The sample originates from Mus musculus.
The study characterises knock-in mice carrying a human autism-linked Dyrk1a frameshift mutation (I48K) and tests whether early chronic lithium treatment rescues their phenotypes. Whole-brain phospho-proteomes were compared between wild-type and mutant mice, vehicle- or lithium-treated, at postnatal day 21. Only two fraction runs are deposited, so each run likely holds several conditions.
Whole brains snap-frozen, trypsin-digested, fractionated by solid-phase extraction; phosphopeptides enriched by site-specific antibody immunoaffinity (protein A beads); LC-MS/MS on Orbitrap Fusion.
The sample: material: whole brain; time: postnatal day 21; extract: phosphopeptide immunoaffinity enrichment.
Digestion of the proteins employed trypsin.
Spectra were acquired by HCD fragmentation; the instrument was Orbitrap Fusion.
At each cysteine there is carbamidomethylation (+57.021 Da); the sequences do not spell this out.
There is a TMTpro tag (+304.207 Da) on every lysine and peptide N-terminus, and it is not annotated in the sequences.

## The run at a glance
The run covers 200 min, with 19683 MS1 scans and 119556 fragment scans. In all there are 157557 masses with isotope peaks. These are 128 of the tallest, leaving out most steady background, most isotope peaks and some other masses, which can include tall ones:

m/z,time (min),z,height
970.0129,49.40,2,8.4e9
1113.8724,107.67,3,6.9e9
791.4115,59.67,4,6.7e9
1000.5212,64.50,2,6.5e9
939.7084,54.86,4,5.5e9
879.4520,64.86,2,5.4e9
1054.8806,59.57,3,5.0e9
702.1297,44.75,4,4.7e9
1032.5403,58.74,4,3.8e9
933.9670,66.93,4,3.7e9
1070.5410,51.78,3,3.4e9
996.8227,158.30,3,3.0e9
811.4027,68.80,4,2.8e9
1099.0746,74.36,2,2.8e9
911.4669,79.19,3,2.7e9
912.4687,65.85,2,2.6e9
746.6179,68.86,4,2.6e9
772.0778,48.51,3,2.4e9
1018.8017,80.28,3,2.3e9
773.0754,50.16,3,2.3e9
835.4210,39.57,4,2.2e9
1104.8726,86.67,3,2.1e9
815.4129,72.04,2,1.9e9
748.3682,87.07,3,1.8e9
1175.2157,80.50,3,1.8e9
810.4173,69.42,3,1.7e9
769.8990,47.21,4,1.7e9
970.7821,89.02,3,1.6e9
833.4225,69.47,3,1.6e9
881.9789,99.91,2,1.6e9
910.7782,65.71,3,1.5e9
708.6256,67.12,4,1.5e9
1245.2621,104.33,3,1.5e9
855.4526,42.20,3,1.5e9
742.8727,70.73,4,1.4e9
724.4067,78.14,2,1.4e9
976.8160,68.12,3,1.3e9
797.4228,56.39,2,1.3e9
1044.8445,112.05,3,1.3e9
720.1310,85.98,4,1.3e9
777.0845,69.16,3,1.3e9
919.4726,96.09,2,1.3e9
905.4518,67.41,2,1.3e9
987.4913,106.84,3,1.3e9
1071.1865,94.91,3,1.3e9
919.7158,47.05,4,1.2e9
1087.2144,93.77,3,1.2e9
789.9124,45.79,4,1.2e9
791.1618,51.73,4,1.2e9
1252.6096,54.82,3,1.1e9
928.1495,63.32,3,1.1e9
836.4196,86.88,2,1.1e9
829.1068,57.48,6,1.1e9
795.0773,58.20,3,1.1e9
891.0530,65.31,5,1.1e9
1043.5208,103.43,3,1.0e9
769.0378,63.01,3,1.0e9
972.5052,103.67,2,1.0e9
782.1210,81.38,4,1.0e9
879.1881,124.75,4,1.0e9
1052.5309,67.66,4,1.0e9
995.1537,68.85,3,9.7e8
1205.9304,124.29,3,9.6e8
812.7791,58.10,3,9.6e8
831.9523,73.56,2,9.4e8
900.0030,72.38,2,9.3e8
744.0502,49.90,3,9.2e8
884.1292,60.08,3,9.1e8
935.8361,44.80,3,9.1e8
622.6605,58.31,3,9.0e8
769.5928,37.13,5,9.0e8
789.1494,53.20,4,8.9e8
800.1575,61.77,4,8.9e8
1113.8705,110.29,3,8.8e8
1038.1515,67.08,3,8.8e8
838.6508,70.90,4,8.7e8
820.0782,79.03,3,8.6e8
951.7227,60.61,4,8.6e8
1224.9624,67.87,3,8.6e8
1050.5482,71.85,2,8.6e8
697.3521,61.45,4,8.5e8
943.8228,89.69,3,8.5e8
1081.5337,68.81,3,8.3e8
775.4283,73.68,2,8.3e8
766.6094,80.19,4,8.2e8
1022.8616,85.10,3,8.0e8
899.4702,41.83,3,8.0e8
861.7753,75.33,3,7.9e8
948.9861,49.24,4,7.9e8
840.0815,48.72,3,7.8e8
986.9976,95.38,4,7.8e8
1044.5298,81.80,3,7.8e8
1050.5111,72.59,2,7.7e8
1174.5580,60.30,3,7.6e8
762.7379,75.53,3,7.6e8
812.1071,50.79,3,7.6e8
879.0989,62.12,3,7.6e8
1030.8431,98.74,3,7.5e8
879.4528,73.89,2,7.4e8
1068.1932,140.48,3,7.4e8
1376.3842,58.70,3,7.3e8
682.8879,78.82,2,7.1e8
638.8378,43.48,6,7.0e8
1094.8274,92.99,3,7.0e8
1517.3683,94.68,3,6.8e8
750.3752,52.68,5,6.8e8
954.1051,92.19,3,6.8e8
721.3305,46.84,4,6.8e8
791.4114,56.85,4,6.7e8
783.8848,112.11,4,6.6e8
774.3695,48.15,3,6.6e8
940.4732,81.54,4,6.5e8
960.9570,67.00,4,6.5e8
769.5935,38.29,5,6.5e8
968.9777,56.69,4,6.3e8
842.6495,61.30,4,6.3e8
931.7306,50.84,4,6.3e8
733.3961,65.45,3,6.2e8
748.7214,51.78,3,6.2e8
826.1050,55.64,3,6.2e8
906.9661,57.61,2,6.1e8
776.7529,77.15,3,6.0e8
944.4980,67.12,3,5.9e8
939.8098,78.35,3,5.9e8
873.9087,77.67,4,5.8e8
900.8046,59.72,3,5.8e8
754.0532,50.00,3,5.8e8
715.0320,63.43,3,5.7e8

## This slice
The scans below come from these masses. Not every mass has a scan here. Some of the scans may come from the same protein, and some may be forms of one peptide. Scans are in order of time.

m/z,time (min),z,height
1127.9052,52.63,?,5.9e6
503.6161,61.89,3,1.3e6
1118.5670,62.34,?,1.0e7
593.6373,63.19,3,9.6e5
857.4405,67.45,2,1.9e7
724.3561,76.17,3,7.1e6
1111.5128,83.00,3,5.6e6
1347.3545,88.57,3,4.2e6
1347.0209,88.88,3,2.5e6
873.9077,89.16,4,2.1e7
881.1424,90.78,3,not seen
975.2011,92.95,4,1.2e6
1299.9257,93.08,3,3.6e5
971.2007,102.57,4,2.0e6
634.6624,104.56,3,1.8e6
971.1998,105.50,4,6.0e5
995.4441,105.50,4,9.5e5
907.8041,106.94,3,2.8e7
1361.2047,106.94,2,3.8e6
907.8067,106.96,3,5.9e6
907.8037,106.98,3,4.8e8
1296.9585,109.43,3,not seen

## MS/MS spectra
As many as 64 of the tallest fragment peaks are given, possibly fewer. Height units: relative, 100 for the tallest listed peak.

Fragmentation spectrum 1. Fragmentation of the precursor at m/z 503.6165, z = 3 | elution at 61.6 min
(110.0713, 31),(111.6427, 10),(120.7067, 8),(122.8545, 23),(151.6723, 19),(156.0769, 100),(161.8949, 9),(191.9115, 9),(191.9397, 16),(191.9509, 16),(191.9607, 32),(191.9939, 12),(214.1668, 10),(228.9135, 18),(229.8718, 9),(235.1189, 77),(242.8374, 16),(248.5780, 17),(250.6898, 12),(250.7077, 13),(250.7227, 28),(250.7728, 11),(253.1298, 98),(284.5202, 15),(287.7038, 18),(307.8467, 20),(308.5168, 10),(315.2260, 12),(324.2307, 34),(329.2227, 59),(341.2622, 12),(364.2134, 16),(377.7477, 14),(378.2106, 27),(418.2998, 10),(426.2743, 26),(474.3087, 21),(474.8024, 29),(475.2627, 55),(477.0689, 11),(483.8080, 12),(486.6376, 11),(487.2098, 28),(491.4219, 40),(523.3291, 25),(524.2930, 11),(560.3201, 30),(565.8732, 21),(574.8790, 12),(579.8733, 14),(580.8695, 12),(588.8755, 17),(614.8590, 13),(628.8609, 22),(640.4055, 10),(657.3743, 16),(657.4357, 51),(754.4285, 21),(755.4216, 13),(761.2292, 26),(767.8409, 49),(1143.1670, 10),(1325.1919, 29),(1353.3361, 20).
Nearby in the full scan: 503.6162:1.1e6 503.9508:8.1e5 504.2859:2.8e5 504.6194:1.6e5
Candidate peptides:
1. LRT(ph)PPPPLPH [99%]
Protein: Teneurin-4 (Tenm4, Q3UHK6)
Peak assignments: 110.0713 [H immonium], 156.0769 [y1], 235.1189 [y2-H2O], 253.1298 [y2], 287.7038 [b2++], 329.2227 [b3-H3PO4++], 377.7477 [b4-H3PO4++], 378.2106 [b3++], 418.2998 [b1], 426.2743 [b5-H3PO4++], 474.8024 [b6-H3PO4++], 475.2627 [b5++], 523.3291 [b7-H3PO4++], 560.3201 [y5], 579.8733 [b8-H3PO4++], 628.8609 [b8++], 657.3743 [y6], 657.4357 [b3-H3PO4], 754.4285 [y7], 755.4216 [b3]

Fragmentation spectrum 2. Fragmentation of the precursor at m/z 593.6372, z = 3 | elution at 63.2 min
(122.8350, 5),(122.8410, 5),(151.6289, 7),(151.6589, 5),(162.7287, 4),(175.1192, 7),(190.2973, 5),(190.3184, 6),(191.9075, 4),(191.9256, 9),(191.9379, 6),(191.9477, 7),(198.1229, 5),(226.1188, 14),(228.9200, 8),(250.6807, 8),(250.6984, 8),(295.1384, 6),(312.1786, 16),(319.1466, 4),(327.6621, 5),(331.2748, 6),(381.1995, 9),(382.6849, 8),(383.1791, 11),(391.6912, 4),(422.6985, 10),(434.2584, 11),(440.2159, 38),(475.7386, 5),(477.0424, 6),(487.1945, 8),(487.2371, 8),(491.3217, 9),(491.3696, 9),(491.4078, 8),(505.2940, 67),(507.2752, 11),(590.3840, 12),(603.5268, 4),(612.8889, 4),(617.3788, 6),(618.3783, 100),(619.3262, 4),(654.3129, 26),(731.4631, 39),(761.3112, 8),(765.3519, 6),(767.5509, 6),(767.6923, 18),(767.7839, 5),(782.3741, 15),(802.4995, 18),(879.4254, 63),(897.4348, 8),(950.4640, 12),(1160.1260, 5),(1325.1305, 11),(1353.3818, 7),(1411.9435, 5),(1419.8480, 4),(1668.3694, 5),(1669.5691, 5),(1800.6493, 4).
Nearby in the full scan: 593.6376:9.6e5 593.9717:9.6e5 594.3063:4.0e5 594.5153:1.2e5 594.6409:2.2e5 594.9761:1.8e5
Candidate peptides:
1. EAILAPQCLS(ph)HR [99%]
Protein: Bromodomain and WD repeat-containing protein 1 (Brwd1, Q921C3)
Peak assignments: 175.1192 [y1], 198.1229 [int PQ-CO], 226.1188 [int PQ], 312.1786 [y2], 327.6621 [y5-H3PO4++], 381.1995 [y3-H3PO4], 391.6912 [y6-H3PO4++], 434.2584 [b1], 440.2159 [y7-H3PO4++], 475.7386 [y8-H3PO4++], 505.2940 [b2], 590.3840 [a3], 618.3783 [b3], 654.3129 [y5-H3PO4], 731.4631 [b4], 782.3741 [y6-H3PO4], 802.4995 [b5], 879.4254 [y7-H3PO4], 950.4640 [y8-H3PO4]

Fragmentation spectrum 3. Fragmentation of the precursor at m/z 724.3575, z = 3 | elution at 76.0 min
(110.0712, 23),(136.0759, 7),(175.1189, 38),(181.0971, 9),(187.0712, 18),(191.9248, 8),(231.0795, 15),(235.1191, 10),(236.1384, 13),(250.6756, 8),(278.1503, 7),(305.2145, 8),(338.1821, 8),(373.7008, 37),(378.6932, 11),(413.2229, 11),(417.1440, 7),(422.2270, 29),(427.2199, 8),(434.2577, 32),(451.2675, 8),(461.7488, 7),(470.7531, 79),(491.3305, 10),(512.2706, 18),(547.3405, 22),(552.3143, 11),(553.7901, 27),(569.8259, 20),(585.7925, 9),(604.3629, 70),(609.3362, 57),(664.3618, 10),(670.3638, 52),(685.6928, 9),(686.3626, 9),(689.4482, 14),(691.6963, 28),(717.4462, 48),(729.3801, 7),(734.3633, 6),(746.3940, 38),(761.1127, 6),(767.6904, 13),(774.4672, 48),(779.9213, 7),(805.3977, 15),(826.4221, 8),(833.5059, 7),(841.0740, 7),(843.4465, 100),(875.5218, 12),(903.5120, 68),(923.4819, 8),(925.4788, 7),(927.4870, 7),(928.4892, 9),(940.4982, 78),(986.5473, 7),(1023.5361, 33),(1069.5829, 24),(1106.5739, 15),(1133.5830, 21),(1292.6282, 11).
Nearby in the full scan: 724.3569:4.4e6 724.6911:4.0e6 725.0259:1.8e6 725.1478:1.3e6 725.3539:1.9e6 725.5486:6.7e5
Candidate peptides:
1. ELGLGEM(ox)T(ph)PPHGTLYR [99%]
Protein: Teneurin-4 (Tenm4, Q3UHK6)
Peak assignments: 110.0712 [H immonium], 136.0759 [Y immonium], 175.1189 [y1], 187.0712 [int GE], 235.1191 [int PH], 305.2145 [tag ion], 338.1821 [y2], 373.7008 [y6++], 413.2229 [y7-H2O++], 422.2270 [y7++], 434.2577 [b1], 451.2675 [y3], 461.7488 [y8-H2O++], 470.7531 [y8++], 512.2706 [y9-H3PO4++], 547.3405 [b2], 552.3143 [y4], 585.7925 [y10-H3PO4++], 604.3629 [b3], 609.3362 [y5], 689.4482 [a4], 691.6963 [prec-H3PO4+++], 717.4462 [b4], 746.3940 [y6], 774.4672 [b5], 826.4221 [y7-NH3], 843.4465 [y7], 903.5120 [b6], 940.4982 [y8], 986.5473 [b7-CH4SO], 1023.5361 [y9-H3PO4], 1133.5830 [b8-H3PO4]

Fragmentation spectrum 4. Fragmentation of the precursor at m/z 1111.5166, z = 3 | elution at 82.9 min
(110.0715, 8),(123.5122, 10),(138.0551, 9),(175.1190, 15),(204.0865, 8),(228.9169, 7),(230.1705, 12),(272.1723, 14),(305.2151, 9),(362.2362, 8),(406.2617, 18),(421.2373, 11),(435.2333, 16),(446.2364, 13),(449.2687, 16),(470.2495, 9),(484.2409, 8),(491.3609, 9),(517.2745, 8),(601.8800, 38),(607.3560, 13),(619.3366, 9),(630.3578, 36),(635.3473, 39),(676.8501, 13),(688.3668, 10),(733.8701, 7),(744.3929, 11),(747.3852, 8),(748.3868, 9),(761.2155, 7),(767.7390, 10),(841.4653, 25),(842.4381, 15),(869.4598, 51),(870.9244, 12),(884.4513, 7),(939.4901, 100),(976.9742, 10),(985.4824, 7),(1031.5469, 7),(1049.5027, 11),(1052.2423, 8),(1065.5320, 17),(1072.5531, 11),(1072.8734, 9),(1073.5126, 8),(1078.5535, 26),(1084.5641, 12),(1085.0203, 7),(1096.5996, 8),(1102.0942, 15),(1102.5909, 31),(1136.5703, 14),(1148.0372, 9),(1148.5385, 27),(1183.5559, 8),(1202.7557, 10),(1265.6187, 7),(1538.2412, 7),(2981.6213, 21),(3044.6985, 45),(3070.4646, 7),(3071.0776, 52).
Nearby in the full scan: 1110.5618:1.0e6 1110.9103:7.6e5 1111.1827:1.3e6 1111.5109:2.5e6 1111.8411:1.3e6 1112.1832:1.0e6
Candidate peptides:
1. GSWPHPTGLDGGSGETQEAGS(ph)PPDLASSPR as its M+1 isotope [99%]
Protein: Transmembrane protein 200C (Tmem200c, J3QK46)
Peak assignments: 110.0715 [H immonium], 175.1190 [y1], 272.1723 [y2], 305.2151 [tag ion], 362.2362 [b1], 435.2333 [b5++], 446.2364 [y4], 449.2687 [b2], 470.2495 [y9++], 484.2409 [int PTGLD], 517.2745 [y5], 607.3560 [a3], 619.3366 [b9++], 630.3578 [y6], 635.3473 [b3], 676.8501 [b10++], 733.8701 [b12++], 841.4653 [a5], 842.4381 [y8], 869.4598 [b5], 939.4901 [y9], 1049.5027 [b18++], 1065.5320 [y11-H3PO4], 1085.0203 [b19++], 1136.5703 [y12-H3PO4], 1148.0372 [b21-H3PO4++], 1148.5385 [b21-H3PO4++ iso1], 1265.6187 [y13-H3PO4]

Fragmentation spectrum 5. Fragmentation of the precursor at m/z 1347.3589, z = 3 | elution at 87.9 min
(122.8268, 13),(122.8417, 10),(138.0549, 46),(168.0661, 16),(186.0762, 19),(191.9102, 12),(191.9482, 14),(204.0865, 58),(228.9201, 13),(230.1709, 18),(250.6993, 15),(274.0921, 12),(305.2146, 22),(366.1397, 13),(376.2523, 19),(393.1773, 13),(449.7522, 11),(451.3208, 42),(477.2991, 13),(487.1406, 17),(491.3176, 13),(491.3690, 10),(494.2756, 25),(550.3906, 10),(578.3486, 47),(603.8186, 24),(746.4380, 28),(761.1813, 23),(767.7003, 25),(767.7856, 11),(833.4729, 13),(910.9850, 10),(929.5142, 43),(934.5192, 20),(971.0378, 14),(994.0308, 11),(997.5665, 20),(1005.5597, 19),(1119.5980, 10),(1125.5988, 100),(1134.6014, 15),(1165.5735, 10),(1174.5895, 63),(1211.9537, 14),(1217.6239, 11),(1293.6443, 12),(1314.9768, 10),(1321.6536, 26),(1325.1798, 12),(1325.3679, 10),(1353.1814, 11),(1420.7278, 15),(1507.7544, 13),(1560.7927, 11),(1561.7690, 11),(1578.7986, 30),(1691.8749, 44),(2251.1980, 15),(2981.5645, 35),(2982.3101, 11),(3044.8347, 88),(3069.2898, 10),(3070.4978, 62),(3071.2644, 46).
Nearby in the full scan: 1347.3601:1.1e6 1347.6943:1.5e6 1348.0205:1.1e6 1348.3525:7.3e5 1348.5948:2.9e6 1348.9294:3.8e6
Candidate peptides:
1. ATTPASTANSDVSAIPPDT(ph)PSKEDNEGFVK as its M+1 isotope [98%]
Protein: C-Jun-amino-terminal kinase-interacting protein 4 (Spag9, Q58A65)
Peak assignments: 305.2146 [tag ion], 376.2523 [b1], 451.3208 [y1], 477.2991 [b2], 550.3906 [y2], 578.3486 [b3], 746.4380 [b5], 833.4729 [b6], 929.5142 [y11++], 934.5192 [b7], 971.0378 [y12-H3PO4++], 997.5665 [y6], 1005.5597 [b8], 1119.5980 [b9], 1125.5988 [y15-H3PO4++], 1165.5735 [y15-H2O++], 1174.5895 [y15++], 1321.6536 [b11], 1420.7278 [b12], 1507.7544 [b13], 1560.7927 [b14-H2O], 1561.7690 [b14-NH3], 1578.7986 [b14], 1691.8749 [b15]

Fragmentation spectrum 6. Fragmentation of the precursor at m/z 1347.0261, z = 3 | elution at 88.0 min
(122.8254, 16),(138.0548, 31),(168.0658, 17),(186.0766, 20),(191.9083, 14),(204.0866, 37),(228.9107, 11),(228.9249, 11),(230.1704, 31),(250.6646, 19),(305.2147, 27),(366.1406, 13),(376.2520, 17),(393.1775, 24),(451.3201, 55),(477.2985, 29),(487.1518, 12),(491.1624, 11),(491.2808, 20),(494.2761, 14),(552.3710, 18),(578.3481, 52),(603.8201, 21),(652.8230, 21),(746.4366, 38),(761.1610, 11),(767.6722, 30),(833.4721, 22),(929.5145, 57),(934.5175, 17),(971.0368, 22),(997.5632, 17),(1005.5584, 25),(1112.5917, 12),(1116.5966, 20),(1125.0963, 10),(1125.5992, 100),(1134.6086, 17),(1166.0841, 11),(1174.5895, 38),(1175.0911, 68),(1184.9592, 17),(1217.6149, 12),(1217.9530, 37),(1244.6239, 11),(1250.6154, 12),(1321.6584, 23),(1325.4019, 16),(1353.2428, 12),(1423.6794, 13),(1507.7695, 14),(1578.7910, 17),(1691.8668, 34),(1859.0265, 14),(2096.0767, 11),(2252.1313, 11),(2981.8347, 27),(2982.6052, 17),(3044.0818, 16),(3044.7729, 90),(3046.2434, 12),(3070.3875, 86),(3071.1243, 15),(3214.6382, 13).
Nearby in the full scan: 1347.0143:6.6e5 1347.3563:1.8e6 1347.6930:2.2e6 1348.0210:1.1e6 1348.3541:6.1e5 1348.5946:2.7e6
Candidate peptides:
1. ATTPASTANSDVSAIPPDT(ph)PSKEDNEGFVK [98%]
Protein: C-Jun-amino-terminal kinase-interacting protein 4 (Spag9, Q58A65)
Peak assignments: 305.2147 [tag ion], 376.2520 [b1], 451.3201 [y1], 477.2985 [b2], 578.3481 [b3], 746.4366 [b5], 833.4721 [b6], 929.5145 [y11++], 934.5175 [b7], 971.0368 [y12-H3PO4++], 997.5632 [y6], 1005.5584 [b8], 1112.5917 [y7], 1125.5992 [y15-H3PO4++], 1166.0841 [y15-NH3++], 1174.5895 [y15++], 1175.0911 [y15++ iso1], 1321.6584 [b11], 1507.7695 [b13], 1578.7910 [b14], 1691.8668 [b15]

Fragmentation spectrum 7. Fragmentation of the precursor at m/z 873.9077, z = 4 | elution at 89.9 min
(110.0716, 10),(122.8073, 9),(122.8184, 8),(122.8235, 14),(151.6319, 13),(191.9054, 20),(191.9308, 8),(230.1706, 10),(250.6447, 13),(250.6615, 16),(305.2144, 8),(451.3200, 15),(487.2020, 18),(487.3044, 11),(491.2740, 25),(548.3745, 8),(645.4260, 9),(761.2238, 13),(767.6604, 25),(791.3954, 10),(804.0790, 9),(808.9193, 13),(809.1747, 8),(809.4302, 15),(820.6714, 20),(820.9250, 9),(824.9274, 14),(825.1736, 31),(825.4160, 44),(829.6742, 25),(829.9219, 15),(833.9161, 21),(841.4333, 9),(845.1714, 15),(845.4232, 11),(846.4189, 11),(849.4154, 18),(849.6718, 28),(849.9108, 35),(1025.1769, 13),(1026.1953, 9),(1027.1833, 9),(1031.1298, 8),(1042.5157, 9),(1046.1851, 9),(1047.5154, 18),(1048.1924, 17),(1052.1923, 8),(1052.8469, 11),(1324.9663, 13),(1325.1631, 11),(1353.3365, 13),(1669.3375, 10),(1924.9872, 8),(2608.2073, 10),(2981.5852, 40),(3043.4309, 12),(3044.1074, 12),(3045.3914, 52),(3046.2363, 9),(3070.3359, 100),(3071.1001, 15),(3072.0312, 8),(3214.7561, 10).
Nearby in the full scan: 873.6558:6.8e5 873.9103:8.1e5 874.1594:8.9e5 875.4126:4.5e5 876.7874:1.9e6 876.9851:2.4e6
Candidate peptides: unassigned

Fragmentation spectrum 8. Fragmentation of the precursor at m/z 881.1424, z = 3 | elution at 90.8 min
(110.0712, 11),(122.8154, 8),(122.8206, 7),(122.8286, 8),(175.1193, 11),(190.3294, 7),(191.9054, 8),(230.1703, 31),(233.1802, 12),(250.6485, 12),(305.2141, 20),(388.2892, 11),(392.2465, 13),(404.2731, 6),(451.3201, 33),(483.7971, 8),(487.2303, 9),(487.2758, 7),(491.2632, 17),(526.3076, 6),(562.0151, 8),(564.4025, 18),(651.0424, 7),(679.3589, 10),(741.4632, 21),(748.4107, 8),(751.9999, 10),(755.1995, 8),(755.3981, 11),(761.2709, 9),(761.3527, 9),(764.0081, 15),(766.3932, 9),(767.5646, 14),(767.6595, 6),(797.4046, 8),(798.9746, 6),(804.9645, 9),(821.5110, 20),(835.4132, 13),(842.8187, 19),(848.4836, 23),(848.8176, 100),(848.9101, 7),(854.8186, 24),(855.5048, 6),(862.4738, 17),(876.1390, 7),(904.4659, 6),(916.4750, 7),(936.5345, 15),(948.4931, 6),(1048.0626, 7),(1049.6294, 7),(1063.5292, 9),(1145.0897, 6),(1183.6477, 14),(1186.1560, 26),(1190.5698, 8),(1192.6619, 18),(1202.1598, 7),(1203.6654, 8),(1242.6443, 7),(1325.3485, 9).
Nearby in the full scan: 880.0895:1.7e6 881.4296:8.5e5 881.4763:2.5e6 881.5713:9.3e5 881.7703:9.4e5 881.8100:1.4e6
Candidate peptides:
1. SAS(ph)QSSLDKLDQELK [40%]
2. SASQS(ph)SLDKLDQELK [35%]
3. SASQSS(ph)LDKLDQELK [20%]
The peaks do not settle the modification site.
Protein: C-Jun-amino-terminal kinase-interacting protein 4 (Spag9, Q58A65)
Peak assignments, taking the likeliest candidate: 305.2141 [tag ion], 392.2465 [b1], 451.3201 [y1], 564.4025 [y2], 741.4632 [y7++], 798.9746 [y8++], 821.5110 [y4], 848.4836 [prec-H3PO4+++], 936.5345 [y5], 1049.6294 [y6]

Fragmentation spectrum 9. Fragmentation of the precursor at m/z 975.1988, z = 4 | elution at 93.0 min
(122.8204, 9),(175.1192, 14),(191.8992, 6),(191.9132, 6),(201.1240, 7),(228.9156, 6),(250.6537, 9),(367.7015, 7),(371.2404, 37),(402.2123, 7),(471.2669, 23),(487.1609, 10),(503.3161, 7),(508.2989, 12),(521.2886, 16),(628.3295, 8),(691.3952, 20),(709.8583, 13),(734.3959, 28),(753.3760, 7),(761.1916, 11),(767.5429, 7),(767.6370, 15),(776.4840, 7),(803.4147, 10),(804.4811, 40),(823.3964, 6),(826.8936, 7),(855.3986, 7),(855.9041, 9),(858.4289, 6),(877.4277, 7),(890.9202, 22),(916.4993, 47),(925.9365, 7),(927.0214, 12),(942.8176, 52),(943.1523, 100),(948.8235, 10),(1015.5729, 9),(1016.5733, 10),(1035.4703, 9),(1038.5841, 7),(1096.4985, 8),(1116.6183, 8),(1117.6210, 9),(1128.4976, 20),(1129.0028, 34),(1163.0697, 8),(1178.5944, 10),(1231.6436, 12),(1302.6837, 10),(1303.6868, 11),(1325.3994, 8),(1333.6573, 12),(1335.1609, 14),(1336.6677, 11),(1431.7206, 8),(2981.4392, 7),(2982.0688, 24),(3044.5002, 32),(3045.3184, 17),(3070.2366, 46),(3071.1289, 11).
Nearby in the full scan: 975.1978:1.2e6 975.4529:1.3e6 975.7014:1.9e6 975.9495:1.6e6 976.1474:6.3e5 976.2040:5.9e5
Candidate peptides:
1. TDIGLPHCGYSM(ox)GASSDADLEADTVLS(ph)PEHPVR [99%]
Protein: Teneurin-4 (Tenm4, Q3UHK6)
Peak assignments: 175.1192 [y1], 367.7015 [y6++], 371.2404 [y3], 402.2123 [y7-H3PO4++], 508.2989 [y4], 521.2886 [b2], 628.3295 [b9++], 691.3952 [b4], 709.8583 [b10++], 734.3959 [y6], 753.3760 [b11++], 776.4840 [a5], 803.4147 [y7-H3PO4], 804.4811 [b5], 826.8936 [b12++], 855.3986 [b13++], 855.9041 [b13++ iso1], 890.9202 [b14++], 916.4993 [y8-H3PO4], 1015.5729 [y9-H3PO4], 1016.5733 [y9-H3PO4 iso1], 1035.4703 [b17++], 1038.5841 [b7], 1116.6183 [y10-H3PO4], 1117.6210 [y10-H3PO4 iso1], 1128.4976 [b19++], 1129.0028 [b19++ iso1], 1231.6436 [y11-H3PO4], 1302.6837 [y12-H3PO4], 1303.6868 [y12-H3PO4 iso1], 1431.7206 [y13-H3PO4]

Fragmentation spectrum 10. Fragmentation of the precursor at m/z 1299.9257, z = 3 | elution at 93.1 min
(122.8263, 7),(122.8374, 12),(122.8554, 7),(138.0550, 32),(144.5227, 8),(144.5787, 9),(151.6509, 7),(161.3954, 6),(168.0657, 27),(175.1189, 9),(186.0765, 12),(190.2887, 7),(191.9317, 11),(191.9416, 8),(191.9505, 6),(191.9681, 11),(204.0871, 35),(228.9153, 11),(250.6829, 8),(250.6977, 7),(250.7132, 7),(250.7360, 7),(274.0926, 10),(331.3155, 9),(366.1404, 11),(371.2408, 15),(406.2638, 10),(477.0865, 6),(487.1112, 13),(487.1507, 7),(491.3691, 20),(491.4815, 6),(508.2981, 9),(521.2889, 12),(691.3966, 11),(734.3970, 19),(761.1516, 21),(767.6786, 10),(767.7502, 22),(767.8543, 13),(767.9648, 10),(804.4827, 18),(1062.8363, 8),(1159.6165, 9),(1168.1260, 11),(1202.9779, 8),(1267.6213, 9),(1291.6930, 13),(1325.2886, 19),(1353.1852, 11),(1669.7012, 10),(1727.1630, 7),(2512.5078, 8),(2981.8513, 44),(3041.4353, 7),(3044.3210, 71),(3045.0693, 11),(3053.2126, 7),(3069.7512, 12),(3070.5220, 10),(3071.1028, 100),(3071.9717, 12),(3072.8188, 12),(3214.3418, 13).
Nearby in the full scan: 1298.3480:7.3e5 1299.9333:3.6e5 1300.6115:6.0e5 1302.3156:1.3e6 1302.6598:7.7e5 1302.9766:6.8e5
Candidate peptides:
1. TDIGLPHCGY(ph)SM(ox)GASSDADLEADTVLSPEHPVR [35%]
2. TDIGLPHCGYSM(ox)GASSDADLEADTVLS(ph)PEHPVR [15%]
3. TDIGLPHCGYS(ph)M(ox)GASSDADLEADTVLSPEHPVR [15%]
4. TDIGLPHCGYSM(ox)GASS(ph)DADLEADTVLSPEHPVR [10%]
The peaks do not settle the modification site.
Protein: Teneurin-4 (Tenm4, Q3UHK6), if the peptide is right
Peak assignments, taking the likeliest candidate: 175.1189 [y1], 371.2408 [y3], 406.2638 [b1], 508.2981 [y4], 521.2889 [b2], 691.3966 [b4], 734.3970 [y6], 804.4827 [b5]

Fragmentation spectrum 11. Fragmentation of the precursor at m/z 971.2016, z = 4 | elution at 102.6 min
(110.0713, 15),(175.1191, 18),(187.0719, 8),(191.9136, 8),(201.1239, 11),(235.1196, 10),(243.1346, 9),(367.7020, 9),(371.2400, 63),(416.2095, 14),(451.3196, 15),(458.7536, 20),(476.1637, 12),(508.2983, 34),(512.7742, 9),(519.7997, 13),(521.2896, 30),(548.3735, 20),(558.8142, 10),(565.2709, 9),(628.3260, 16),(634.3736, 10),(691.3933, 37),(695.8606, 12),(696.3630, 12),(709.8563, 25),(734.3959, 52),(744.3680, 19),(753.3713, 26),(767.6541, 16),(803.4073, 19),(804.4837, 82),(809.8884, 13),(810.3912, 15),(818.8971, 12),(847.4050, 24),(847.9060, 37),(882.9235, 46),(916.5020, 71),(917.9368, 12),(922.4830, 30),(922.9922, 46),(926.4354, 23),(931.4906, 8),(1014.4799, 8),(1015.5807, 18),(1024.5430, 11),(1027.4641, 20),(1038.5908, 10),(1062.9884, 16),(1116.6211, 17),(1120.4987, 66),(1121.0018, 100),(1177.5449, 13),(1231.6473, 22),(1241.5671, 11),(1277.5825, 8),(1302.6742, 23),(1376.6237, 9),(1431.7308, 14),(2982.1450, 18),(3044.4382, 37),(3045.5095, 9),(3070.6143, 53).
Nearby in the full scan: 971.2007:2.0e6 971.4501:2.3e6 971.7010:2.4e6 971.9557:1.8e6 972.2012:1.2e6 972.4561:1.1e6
Against scan 9, this peptide measures about 15.99 Da lighter. Shared peaks include scan 9's b9++, b10++, b11++, y1, y3, y4, y6 and y6++. Moved by the same mass, divided by the ion's charge: that scan's b12++ to 818.8971, b13++ to 847.4050, b14++ to 882.9235, b17++ to 1027.4641, b19++ to 1120.4987.
Candidate peptides:
1. TDIGLPHCGYSMGASSDADLEADTVLS(ph)PEHPVR [99%]
Protein: Teneurin-4 (Tenm4, Q3UHK6)
Peak assignments: 110.0713 [H immonium], 175.1191 [y1], 187.0719 [int DA], 201.1239 [int TV], 235.1196 [int PH], 243.1346 [int LE], 367.7020 [y6++], 371.2400 [y3], 458.7536 [y8-H3PO4++], 508.2983 [y4], 519.7997 [b7++], 521.2896 [b2], 558.8142 [y10-H3PO4++], 628.3260 [b9++], 634.3736 [b3], 691.3933 [b4], 709.8563 [b10++], 734.3959 [y6], 744.3680 [b11-H2O++], 753.3713 [b11++], 804.4837 [b5], 809.8884 [b12-H2O++], 810.3912 [b12-H2O++ iso1], 818.8971 [b12++], 847.4050 [b13++], 847.9060 [b13++ iso1], 882.9235 [b14++], 916.5020 [y8-H3PO4], 926.4354 [b15++], 1014.4799 [y8], 1027.4641 [b17++], 1038.5908 [b7], 1062.9884 [b18++], 1116.6211 [y10-H3PO4], 1120.4987 [b19++], 1121.0018 [b19++ iso1], 1231.6473 [y11-H3PO4], 1241.5671 [b21++], 1302.6742 [y12-H3PO4], 1431.7308 [y13-H3PO4]

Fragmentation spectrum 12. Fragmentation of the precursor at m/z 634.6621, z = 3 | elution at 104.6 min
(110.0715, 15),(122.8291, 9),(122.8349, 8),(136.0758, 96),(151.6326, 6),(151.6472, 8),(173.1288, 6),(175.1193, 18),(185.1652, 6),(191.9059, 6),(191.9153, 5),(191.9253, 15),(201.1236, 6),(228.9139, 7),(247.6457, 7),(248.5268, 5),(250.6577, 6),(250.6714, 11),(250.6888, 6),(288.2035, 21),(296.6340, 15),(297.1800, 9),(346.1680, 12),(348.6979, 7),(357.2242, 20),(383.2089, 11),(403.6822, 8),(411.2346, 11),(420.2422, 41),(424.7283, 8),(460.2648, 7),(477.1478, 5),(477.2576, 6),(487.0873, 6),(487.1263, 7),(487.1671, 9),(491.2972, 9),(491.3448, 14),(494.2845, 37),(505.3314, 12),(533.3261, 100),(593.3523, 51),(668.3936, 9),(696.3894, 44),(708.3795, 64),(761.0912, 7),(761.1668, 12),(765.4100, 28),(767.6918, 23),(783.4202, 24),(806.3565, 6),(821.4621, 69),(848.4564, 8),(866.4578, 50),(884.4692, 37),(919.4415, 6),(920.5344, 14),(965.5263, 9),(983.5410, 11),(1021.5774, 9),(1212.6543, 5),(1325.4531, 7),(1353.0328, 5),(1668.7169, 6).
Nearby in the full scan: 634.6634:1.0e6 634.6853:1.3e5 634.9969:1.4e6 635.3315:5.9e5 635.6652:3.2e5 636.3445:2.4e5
Candidate peptides:
1. DLYSTVIDVHS(ph)LR [99%]
Protein: Transmembrane protein 200C (Tmem200c, J3QK46)
Peak assignments: 110.0715 [H immonium], 136.0758 [Y immonium], 173.1288 [int TV-CO], 175.1193 [y1], 201.1236 [int TV], 247.6457 [y4-H3PO4++], 288.2035 [y2], 296.6340 [y4++], 297.1800 [y5-H3PO4++], 346.1680 [y5++], 357.2242 [y3-H3PO4], 403.6822 [y6++], 411.2346 [y7-H3PO4++], 420.2422 [b1], 494.2845 [y4-H3PO4], 505.3314 [a2], 533.3261 [b2], 593.3523 [y5-H3PO4], 668.3936 [a3], 696.3894 [b3], 708.3795 [y6-H3PO4], 765.4100 [b4-H2O], 783.4202 [b4], 806.3565 [y6], 821.4621 [y7-H3PO4], 866.4578 [b5-H2O], 884.4692 [b5], 919.4415 [y7], 920.5344 [y8-H3PO4], 965.5263 [b6-H2O], 983.5410 [b6], 1021.5774 [y9-H3PO4]

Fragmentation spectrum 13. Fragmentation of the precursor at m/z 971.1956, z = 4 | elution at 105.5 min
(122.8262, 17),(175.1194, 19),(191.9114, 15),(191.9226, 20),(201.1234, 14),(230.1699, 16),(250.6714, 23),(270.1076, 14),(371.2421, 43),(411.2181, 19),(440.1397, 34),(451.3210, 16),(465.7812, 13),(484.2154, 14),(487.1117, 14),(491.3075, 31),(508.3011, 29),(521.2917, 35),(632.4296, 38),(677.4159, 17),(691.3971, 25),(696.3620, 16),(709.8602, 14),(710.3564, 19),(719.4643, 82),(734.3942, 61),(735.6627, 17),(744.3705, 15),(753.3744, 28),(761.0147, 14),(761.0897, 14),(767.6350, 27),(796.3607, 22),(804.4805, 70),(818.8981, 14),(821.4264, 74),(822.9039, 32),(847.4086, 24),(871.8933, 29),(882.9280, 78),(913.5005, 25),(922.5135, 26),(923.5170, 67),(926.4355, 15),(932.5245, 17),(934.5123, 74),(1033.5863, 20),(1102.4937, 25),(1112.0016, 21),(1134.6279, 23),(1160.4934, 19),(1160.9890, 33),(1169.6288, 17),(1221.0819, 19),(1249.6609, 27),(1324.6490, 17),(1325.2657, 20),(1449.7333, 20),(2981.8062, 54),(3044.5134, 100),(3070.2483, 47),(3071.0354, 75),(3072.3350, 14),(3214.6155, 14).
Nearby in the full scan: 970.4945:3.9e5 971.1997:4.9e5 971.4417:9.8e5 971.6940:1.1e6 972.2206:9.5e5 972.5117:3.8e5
The same precursor as scan 11, but 3 min later. A modification may sit on another residue here, which would move the fragments between the two sites. Recurring here: scan 11's b12++, b13++, b14++, b15++, y1, y3, y4 and y6.
Candidate peptides:
1. TDIGLPHCGYSMGASS(ph)DADLEADTVLSPEHPVR [80%]
2. TDIGLPHCGYSMGAS(ph)SDADLEADTVLSPEHPVR [20%]
The peaks do not settle the modification site.
Protein: Teneurin-4 (Tenm4, Q3UHK6)
Peak assignments, taking the likeliest candidate: 175.1194 [y1], 371.2421 [y3], 411.2181 [y7++], 508.3011 [y4], 521.2917 [b2], 691.3971 [b4], 709.8602 [b10++], 710.3564 [b10++ iso1], 734.3942 [y6], 744.3705 [b11-H2O++], 753.3744 [b11++], 804.4805 [b5], 818.8981 [b12++], 821.4264 [y7], 847.4086 [b13++], 882.9280 [b14++], 926.4355 [b15++], 934.5123 [y8], 1033.5863 [y9], 1134.6279 [y10], 1160.4934 [b19++], 1160.9890 [b19++ iso1], 1249.6609 [y11], 1449.7333 [y13]

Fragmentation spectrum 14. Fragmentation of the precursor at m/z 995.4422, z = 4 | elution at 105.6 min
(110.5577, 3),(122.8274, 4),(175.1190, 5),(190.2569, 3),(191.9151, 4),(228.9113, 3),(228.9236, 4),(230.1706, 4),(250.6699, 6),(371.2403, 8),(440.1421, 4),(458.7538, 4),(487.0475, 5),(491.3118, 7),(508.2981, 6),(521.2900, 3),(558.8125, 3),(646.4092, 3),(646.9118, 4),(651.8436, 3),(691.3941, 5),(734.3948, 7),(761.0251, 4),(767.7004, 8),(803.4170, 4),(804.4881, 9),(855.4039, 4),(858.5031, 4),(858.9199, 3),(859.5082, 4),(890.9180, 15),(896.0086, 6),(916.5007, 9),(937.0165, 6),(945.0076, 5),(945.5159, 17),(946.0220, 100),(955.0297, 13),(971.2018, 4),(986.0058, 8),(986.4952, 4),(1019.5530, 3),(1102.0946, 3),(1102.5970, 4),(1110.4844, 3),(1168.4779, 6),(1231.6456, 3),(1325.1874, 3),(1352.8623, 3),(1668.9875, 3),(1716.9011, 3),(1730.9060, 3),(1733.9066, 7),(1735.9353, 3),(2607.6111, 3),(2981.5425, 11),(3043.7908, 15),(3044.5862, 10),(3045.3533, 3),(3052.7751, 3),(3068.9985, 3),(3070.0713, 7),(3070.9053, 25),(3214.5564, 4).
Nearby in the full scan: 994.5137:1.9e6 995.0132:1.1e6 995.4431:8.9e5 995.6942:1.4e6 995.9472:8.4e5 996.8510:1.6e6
Candidate peptides:
1. TDIGLPHCGYSM(ox)GASS(ph)DADLEADTVLS(ph)PEHPVR as its M+1 isotope [55%]
2. TDIGLPHCGYSM(ox)GAS(ph)SDADLEADTVLS(ph)PEHPVR as its M+1 isotope [35%]
The peaks do not settle the modification site.
Protein: Teneurin-4 (Tenm4, Q3UHK6)
Peak assignments, taking the likeliest candidate: 175.1190 [y1], 371.2403 [y3], 458.7538 [y8-H3PO4++], 508.2981 [y4], 521.2900 [b2], 558.8125 [y10-H3PO4++], 651.8436 [y12-H3PO4++], 691.3941 [b4], 734.3948 [y6], 803.4170 [y7-H3PO4], 804.4881 [b5], 855.4039 [b13++], 890.9180 [b14++], 916.5007 [y8-H3PO4], 1168.4779 [b19++], 1231.6456 [y11-H3PO4]

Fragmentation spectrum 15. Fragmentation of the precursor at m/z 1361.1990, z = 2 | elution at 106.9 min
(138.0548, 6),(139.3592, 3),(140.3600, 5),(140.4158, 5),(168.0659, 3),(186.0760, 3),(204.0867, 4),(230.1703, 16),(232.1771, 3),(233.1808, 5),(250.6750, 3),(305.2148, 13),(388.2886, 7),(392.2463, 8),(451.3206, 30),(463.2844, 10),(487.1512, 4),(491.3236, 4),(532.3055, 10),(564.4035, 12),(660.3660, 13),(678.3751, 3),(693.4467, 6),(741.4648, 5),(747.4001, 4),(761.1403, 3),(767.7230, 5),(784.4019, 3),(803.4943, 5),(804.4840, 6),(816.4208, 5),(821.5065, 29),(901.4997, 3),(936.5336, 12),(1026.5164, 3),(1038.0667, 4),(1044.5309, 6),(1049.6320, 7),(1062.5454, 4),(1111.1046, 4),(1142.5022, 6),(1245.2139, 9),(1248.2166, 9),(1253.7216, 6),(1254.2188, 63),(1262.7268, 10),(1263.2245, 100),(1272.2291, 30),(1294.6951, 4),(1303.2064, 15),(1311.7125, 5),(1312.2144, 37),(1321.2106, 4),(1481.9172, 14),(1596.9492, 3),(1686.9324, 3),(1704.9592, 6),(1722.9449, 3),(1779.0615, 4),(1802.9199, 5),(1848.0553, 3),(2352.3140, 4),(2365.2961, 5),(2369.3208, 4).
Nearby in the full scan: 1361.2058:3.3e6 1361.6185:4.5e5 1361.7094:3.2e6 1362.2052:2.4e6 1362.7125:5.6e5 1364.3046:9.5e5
Candidate peptides:
1. SASQS(ph)S(ph)LDKLDQELK [90%]
2. SAS(ph)QSS(ph)LDKLDQELK [10%]
The peaks do not settle the modification site.
Protein: C-Jun-amino-terminal kinase-interacting protein 4 (Spag9, Q58A65)
Peak assignments, taking the likeliest candidate: 305.2148 [tag ion], 392.2463 [b1], 451.3206 [y1], 463.2844 [b2], 532.3055 [b3-H2O], 564.4035 [y2], 660.3660 [b4-H2O], 678.3751 [b4], 693.4467 [y3], 741.4648 [y7++], 747.4001 [b5-H3PO4], 803.4943 [y4-H2O], 804.4840 [y4-NH3], 821.5065 [y4], 936.5336 [y5], 1142.5022 [b8-H3PO4], 1312.2144 [prec-H3PO4++], 1481.9172 [y7], 1596.9492 [y8], 1779.0615 [y10-H3PO4], 1802.9199 [b11-H3PO4]

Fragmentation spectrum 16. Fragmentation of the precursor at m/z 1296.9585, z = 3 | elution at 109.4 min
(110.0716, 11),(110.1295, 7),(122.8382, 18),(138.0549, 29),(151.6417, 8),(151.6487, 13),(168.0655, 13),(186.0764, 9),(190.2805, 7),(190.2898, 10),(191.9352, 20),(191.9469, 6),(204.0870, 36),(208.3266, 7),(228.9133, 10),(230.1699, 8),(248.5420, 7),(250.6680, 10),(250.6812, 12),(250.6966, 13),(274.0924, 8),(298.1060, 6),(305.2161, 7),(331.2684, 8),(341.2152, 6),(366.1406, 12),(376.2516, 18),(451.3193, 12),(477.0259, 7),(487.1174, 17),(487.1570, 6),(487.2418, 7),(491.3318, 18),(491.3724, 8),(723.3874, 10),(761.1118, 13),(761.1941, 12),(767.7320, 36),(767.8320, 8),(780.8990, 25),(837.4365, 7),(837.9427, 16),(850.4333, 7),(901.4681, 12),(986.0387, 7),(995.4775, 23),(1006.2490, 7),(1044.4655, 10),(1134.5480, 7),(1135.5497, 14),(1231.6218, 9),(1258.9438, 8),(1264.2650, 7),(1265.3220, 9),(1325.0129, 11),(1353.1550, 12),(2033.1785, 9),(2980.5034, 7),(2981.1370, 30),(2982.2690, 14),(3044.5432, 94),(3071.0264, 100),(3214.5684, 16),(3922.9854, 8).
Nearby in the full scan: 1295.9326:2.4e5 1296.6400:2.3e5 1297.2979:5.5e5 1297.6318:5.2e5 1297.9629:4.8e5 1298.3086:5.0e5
Candidate peptides:
1. APYTLDTLHEDLQPPGTNCESEES(ph)IQQK [40%]
2. APYTLDTLHEDLQPPGTNCES(ph)EESIQQK [15%]
3. APYTLDTLHEDLQPPGT(ph)NCESEESIQQK [5%]
The peaks do not settle the modification site.
Protein: Ribosomal biogenesis protein LAS1L (Las1l, A2BE28), if the peptide is right
Peak assignments, taking the likeliest candidate: 110.0716 [H immonium], 305.2161 [tag ion], 376.2516 [b1], 451.3193 [y1], 723.3874 [b10++], 780.8990 [b11++], 837.4365 [b12++], 901.4681 [b13++], 995.4775 [y15-H3PO4++], 1044.4655 [y15++]

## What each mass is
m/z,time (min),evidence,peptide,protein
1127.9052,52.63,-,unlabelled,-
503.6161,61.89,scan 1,LRT(ph)PPPPLPH,Tenm4
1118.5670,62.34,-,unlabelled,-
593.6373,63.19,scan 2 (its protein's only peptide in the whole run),EAILAPQCLS(ph)HR,Brwd1 (rests on one peptide)
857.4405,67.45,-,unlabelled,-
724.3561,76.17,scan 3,ELGLGEM(ox)T(ph)PPHGTLYR,Tenm4
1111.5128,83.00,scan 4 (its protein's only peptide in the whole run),GSWPHPTGLDGGSGETQEAGS(ph)PPDLASSPR as its M+1 isotope,Tmem200c (rests on one peptide)
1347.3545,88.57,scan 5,ATTPASTANSDVSAIPPDT(ph)PSKEDNEGFVK as its M+1 isotope,Spag9
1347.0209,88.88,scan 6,ATTPASTANSDVSAIPPDT(ph)PSKEDNEGFVK,Spag9
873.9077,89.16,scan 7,unlabelled,-
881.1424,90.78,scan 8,SAS(ph)QSSLDKLDQELK (site uncertain),Spag9
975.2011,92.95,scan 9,TDIGLPHCGYSM(ox)GASSDADLEADTVLS(ph)PEHPVR,Tenm4
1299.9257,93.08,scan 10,TDIGLPHCGY(ph)SM(ox)GASSDADLEADTVLSPEHPVR (only a guess),"Tenm4, if the peptide is right"
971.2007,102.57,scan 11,TDIGLPHCGYSMGASSDADLEADTVLS(ph)PEHPVR,Tenm4
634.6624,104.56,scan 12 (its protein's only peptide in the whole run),DLYSTVIDVHS(ph)LR,Tmem200c (rests on one peptide)
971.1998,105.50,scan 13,TDIGLPHCGYSMGASS(ph)DADLEADTVLSPEHPVR (site uncertain),Tenm4
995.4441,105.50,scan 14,TDIGLPHCGYSM(ox)GASS(ph)DADLEADTVLS(ph)PEHPVR as its M+1 isotope (site uncertain),Tenm4
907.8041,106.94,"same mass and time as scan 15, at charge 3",SASQS(ph)S(ph)LDKLDQELK (site uncertain),Spag9
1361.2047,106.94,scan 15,SASQS(ph)S(ph)LDKLDQELK (site uncertain),Spag9
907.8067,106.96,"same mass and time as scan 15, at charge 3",SASQS(ph)S(ph)LDKLDQELK (site uncertain),Spag9
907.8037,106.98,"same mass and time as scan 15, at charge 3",SASQS(ph)S(ph)LDKLDQELK (site uncertain),Spag9
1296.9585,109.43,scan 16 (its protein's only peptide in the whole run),APYTLDTLHEDLQPPGTNCESEES(ph)IQQK (only a guess),"Las1l, if the peptide is right (rests on one peptide)"

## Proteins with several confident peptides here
- Scans 1, 3, 9, 11, 13 and 14: 3 peptides of Teneurin-4 (Tenm4, Q3UHK6). These scans cover residues 82-130 and 176-185 of its 2771 residues. Scan 10 may belong here too.
- Scans 4 and 12: 2 peptides of Transmembrane protein 200C (Tmem200c, J3QK46). These scans cover residues 210-222 and 290-319 of its 637 residues.
- Scans 5, 6, 8 and 15: 2 peptides of C-Jun-amino-terminal kinase-interacting protein 4 (Spag9, Q58A65). These scans cover residues 274-303 and 728-742 of its 1321 residues.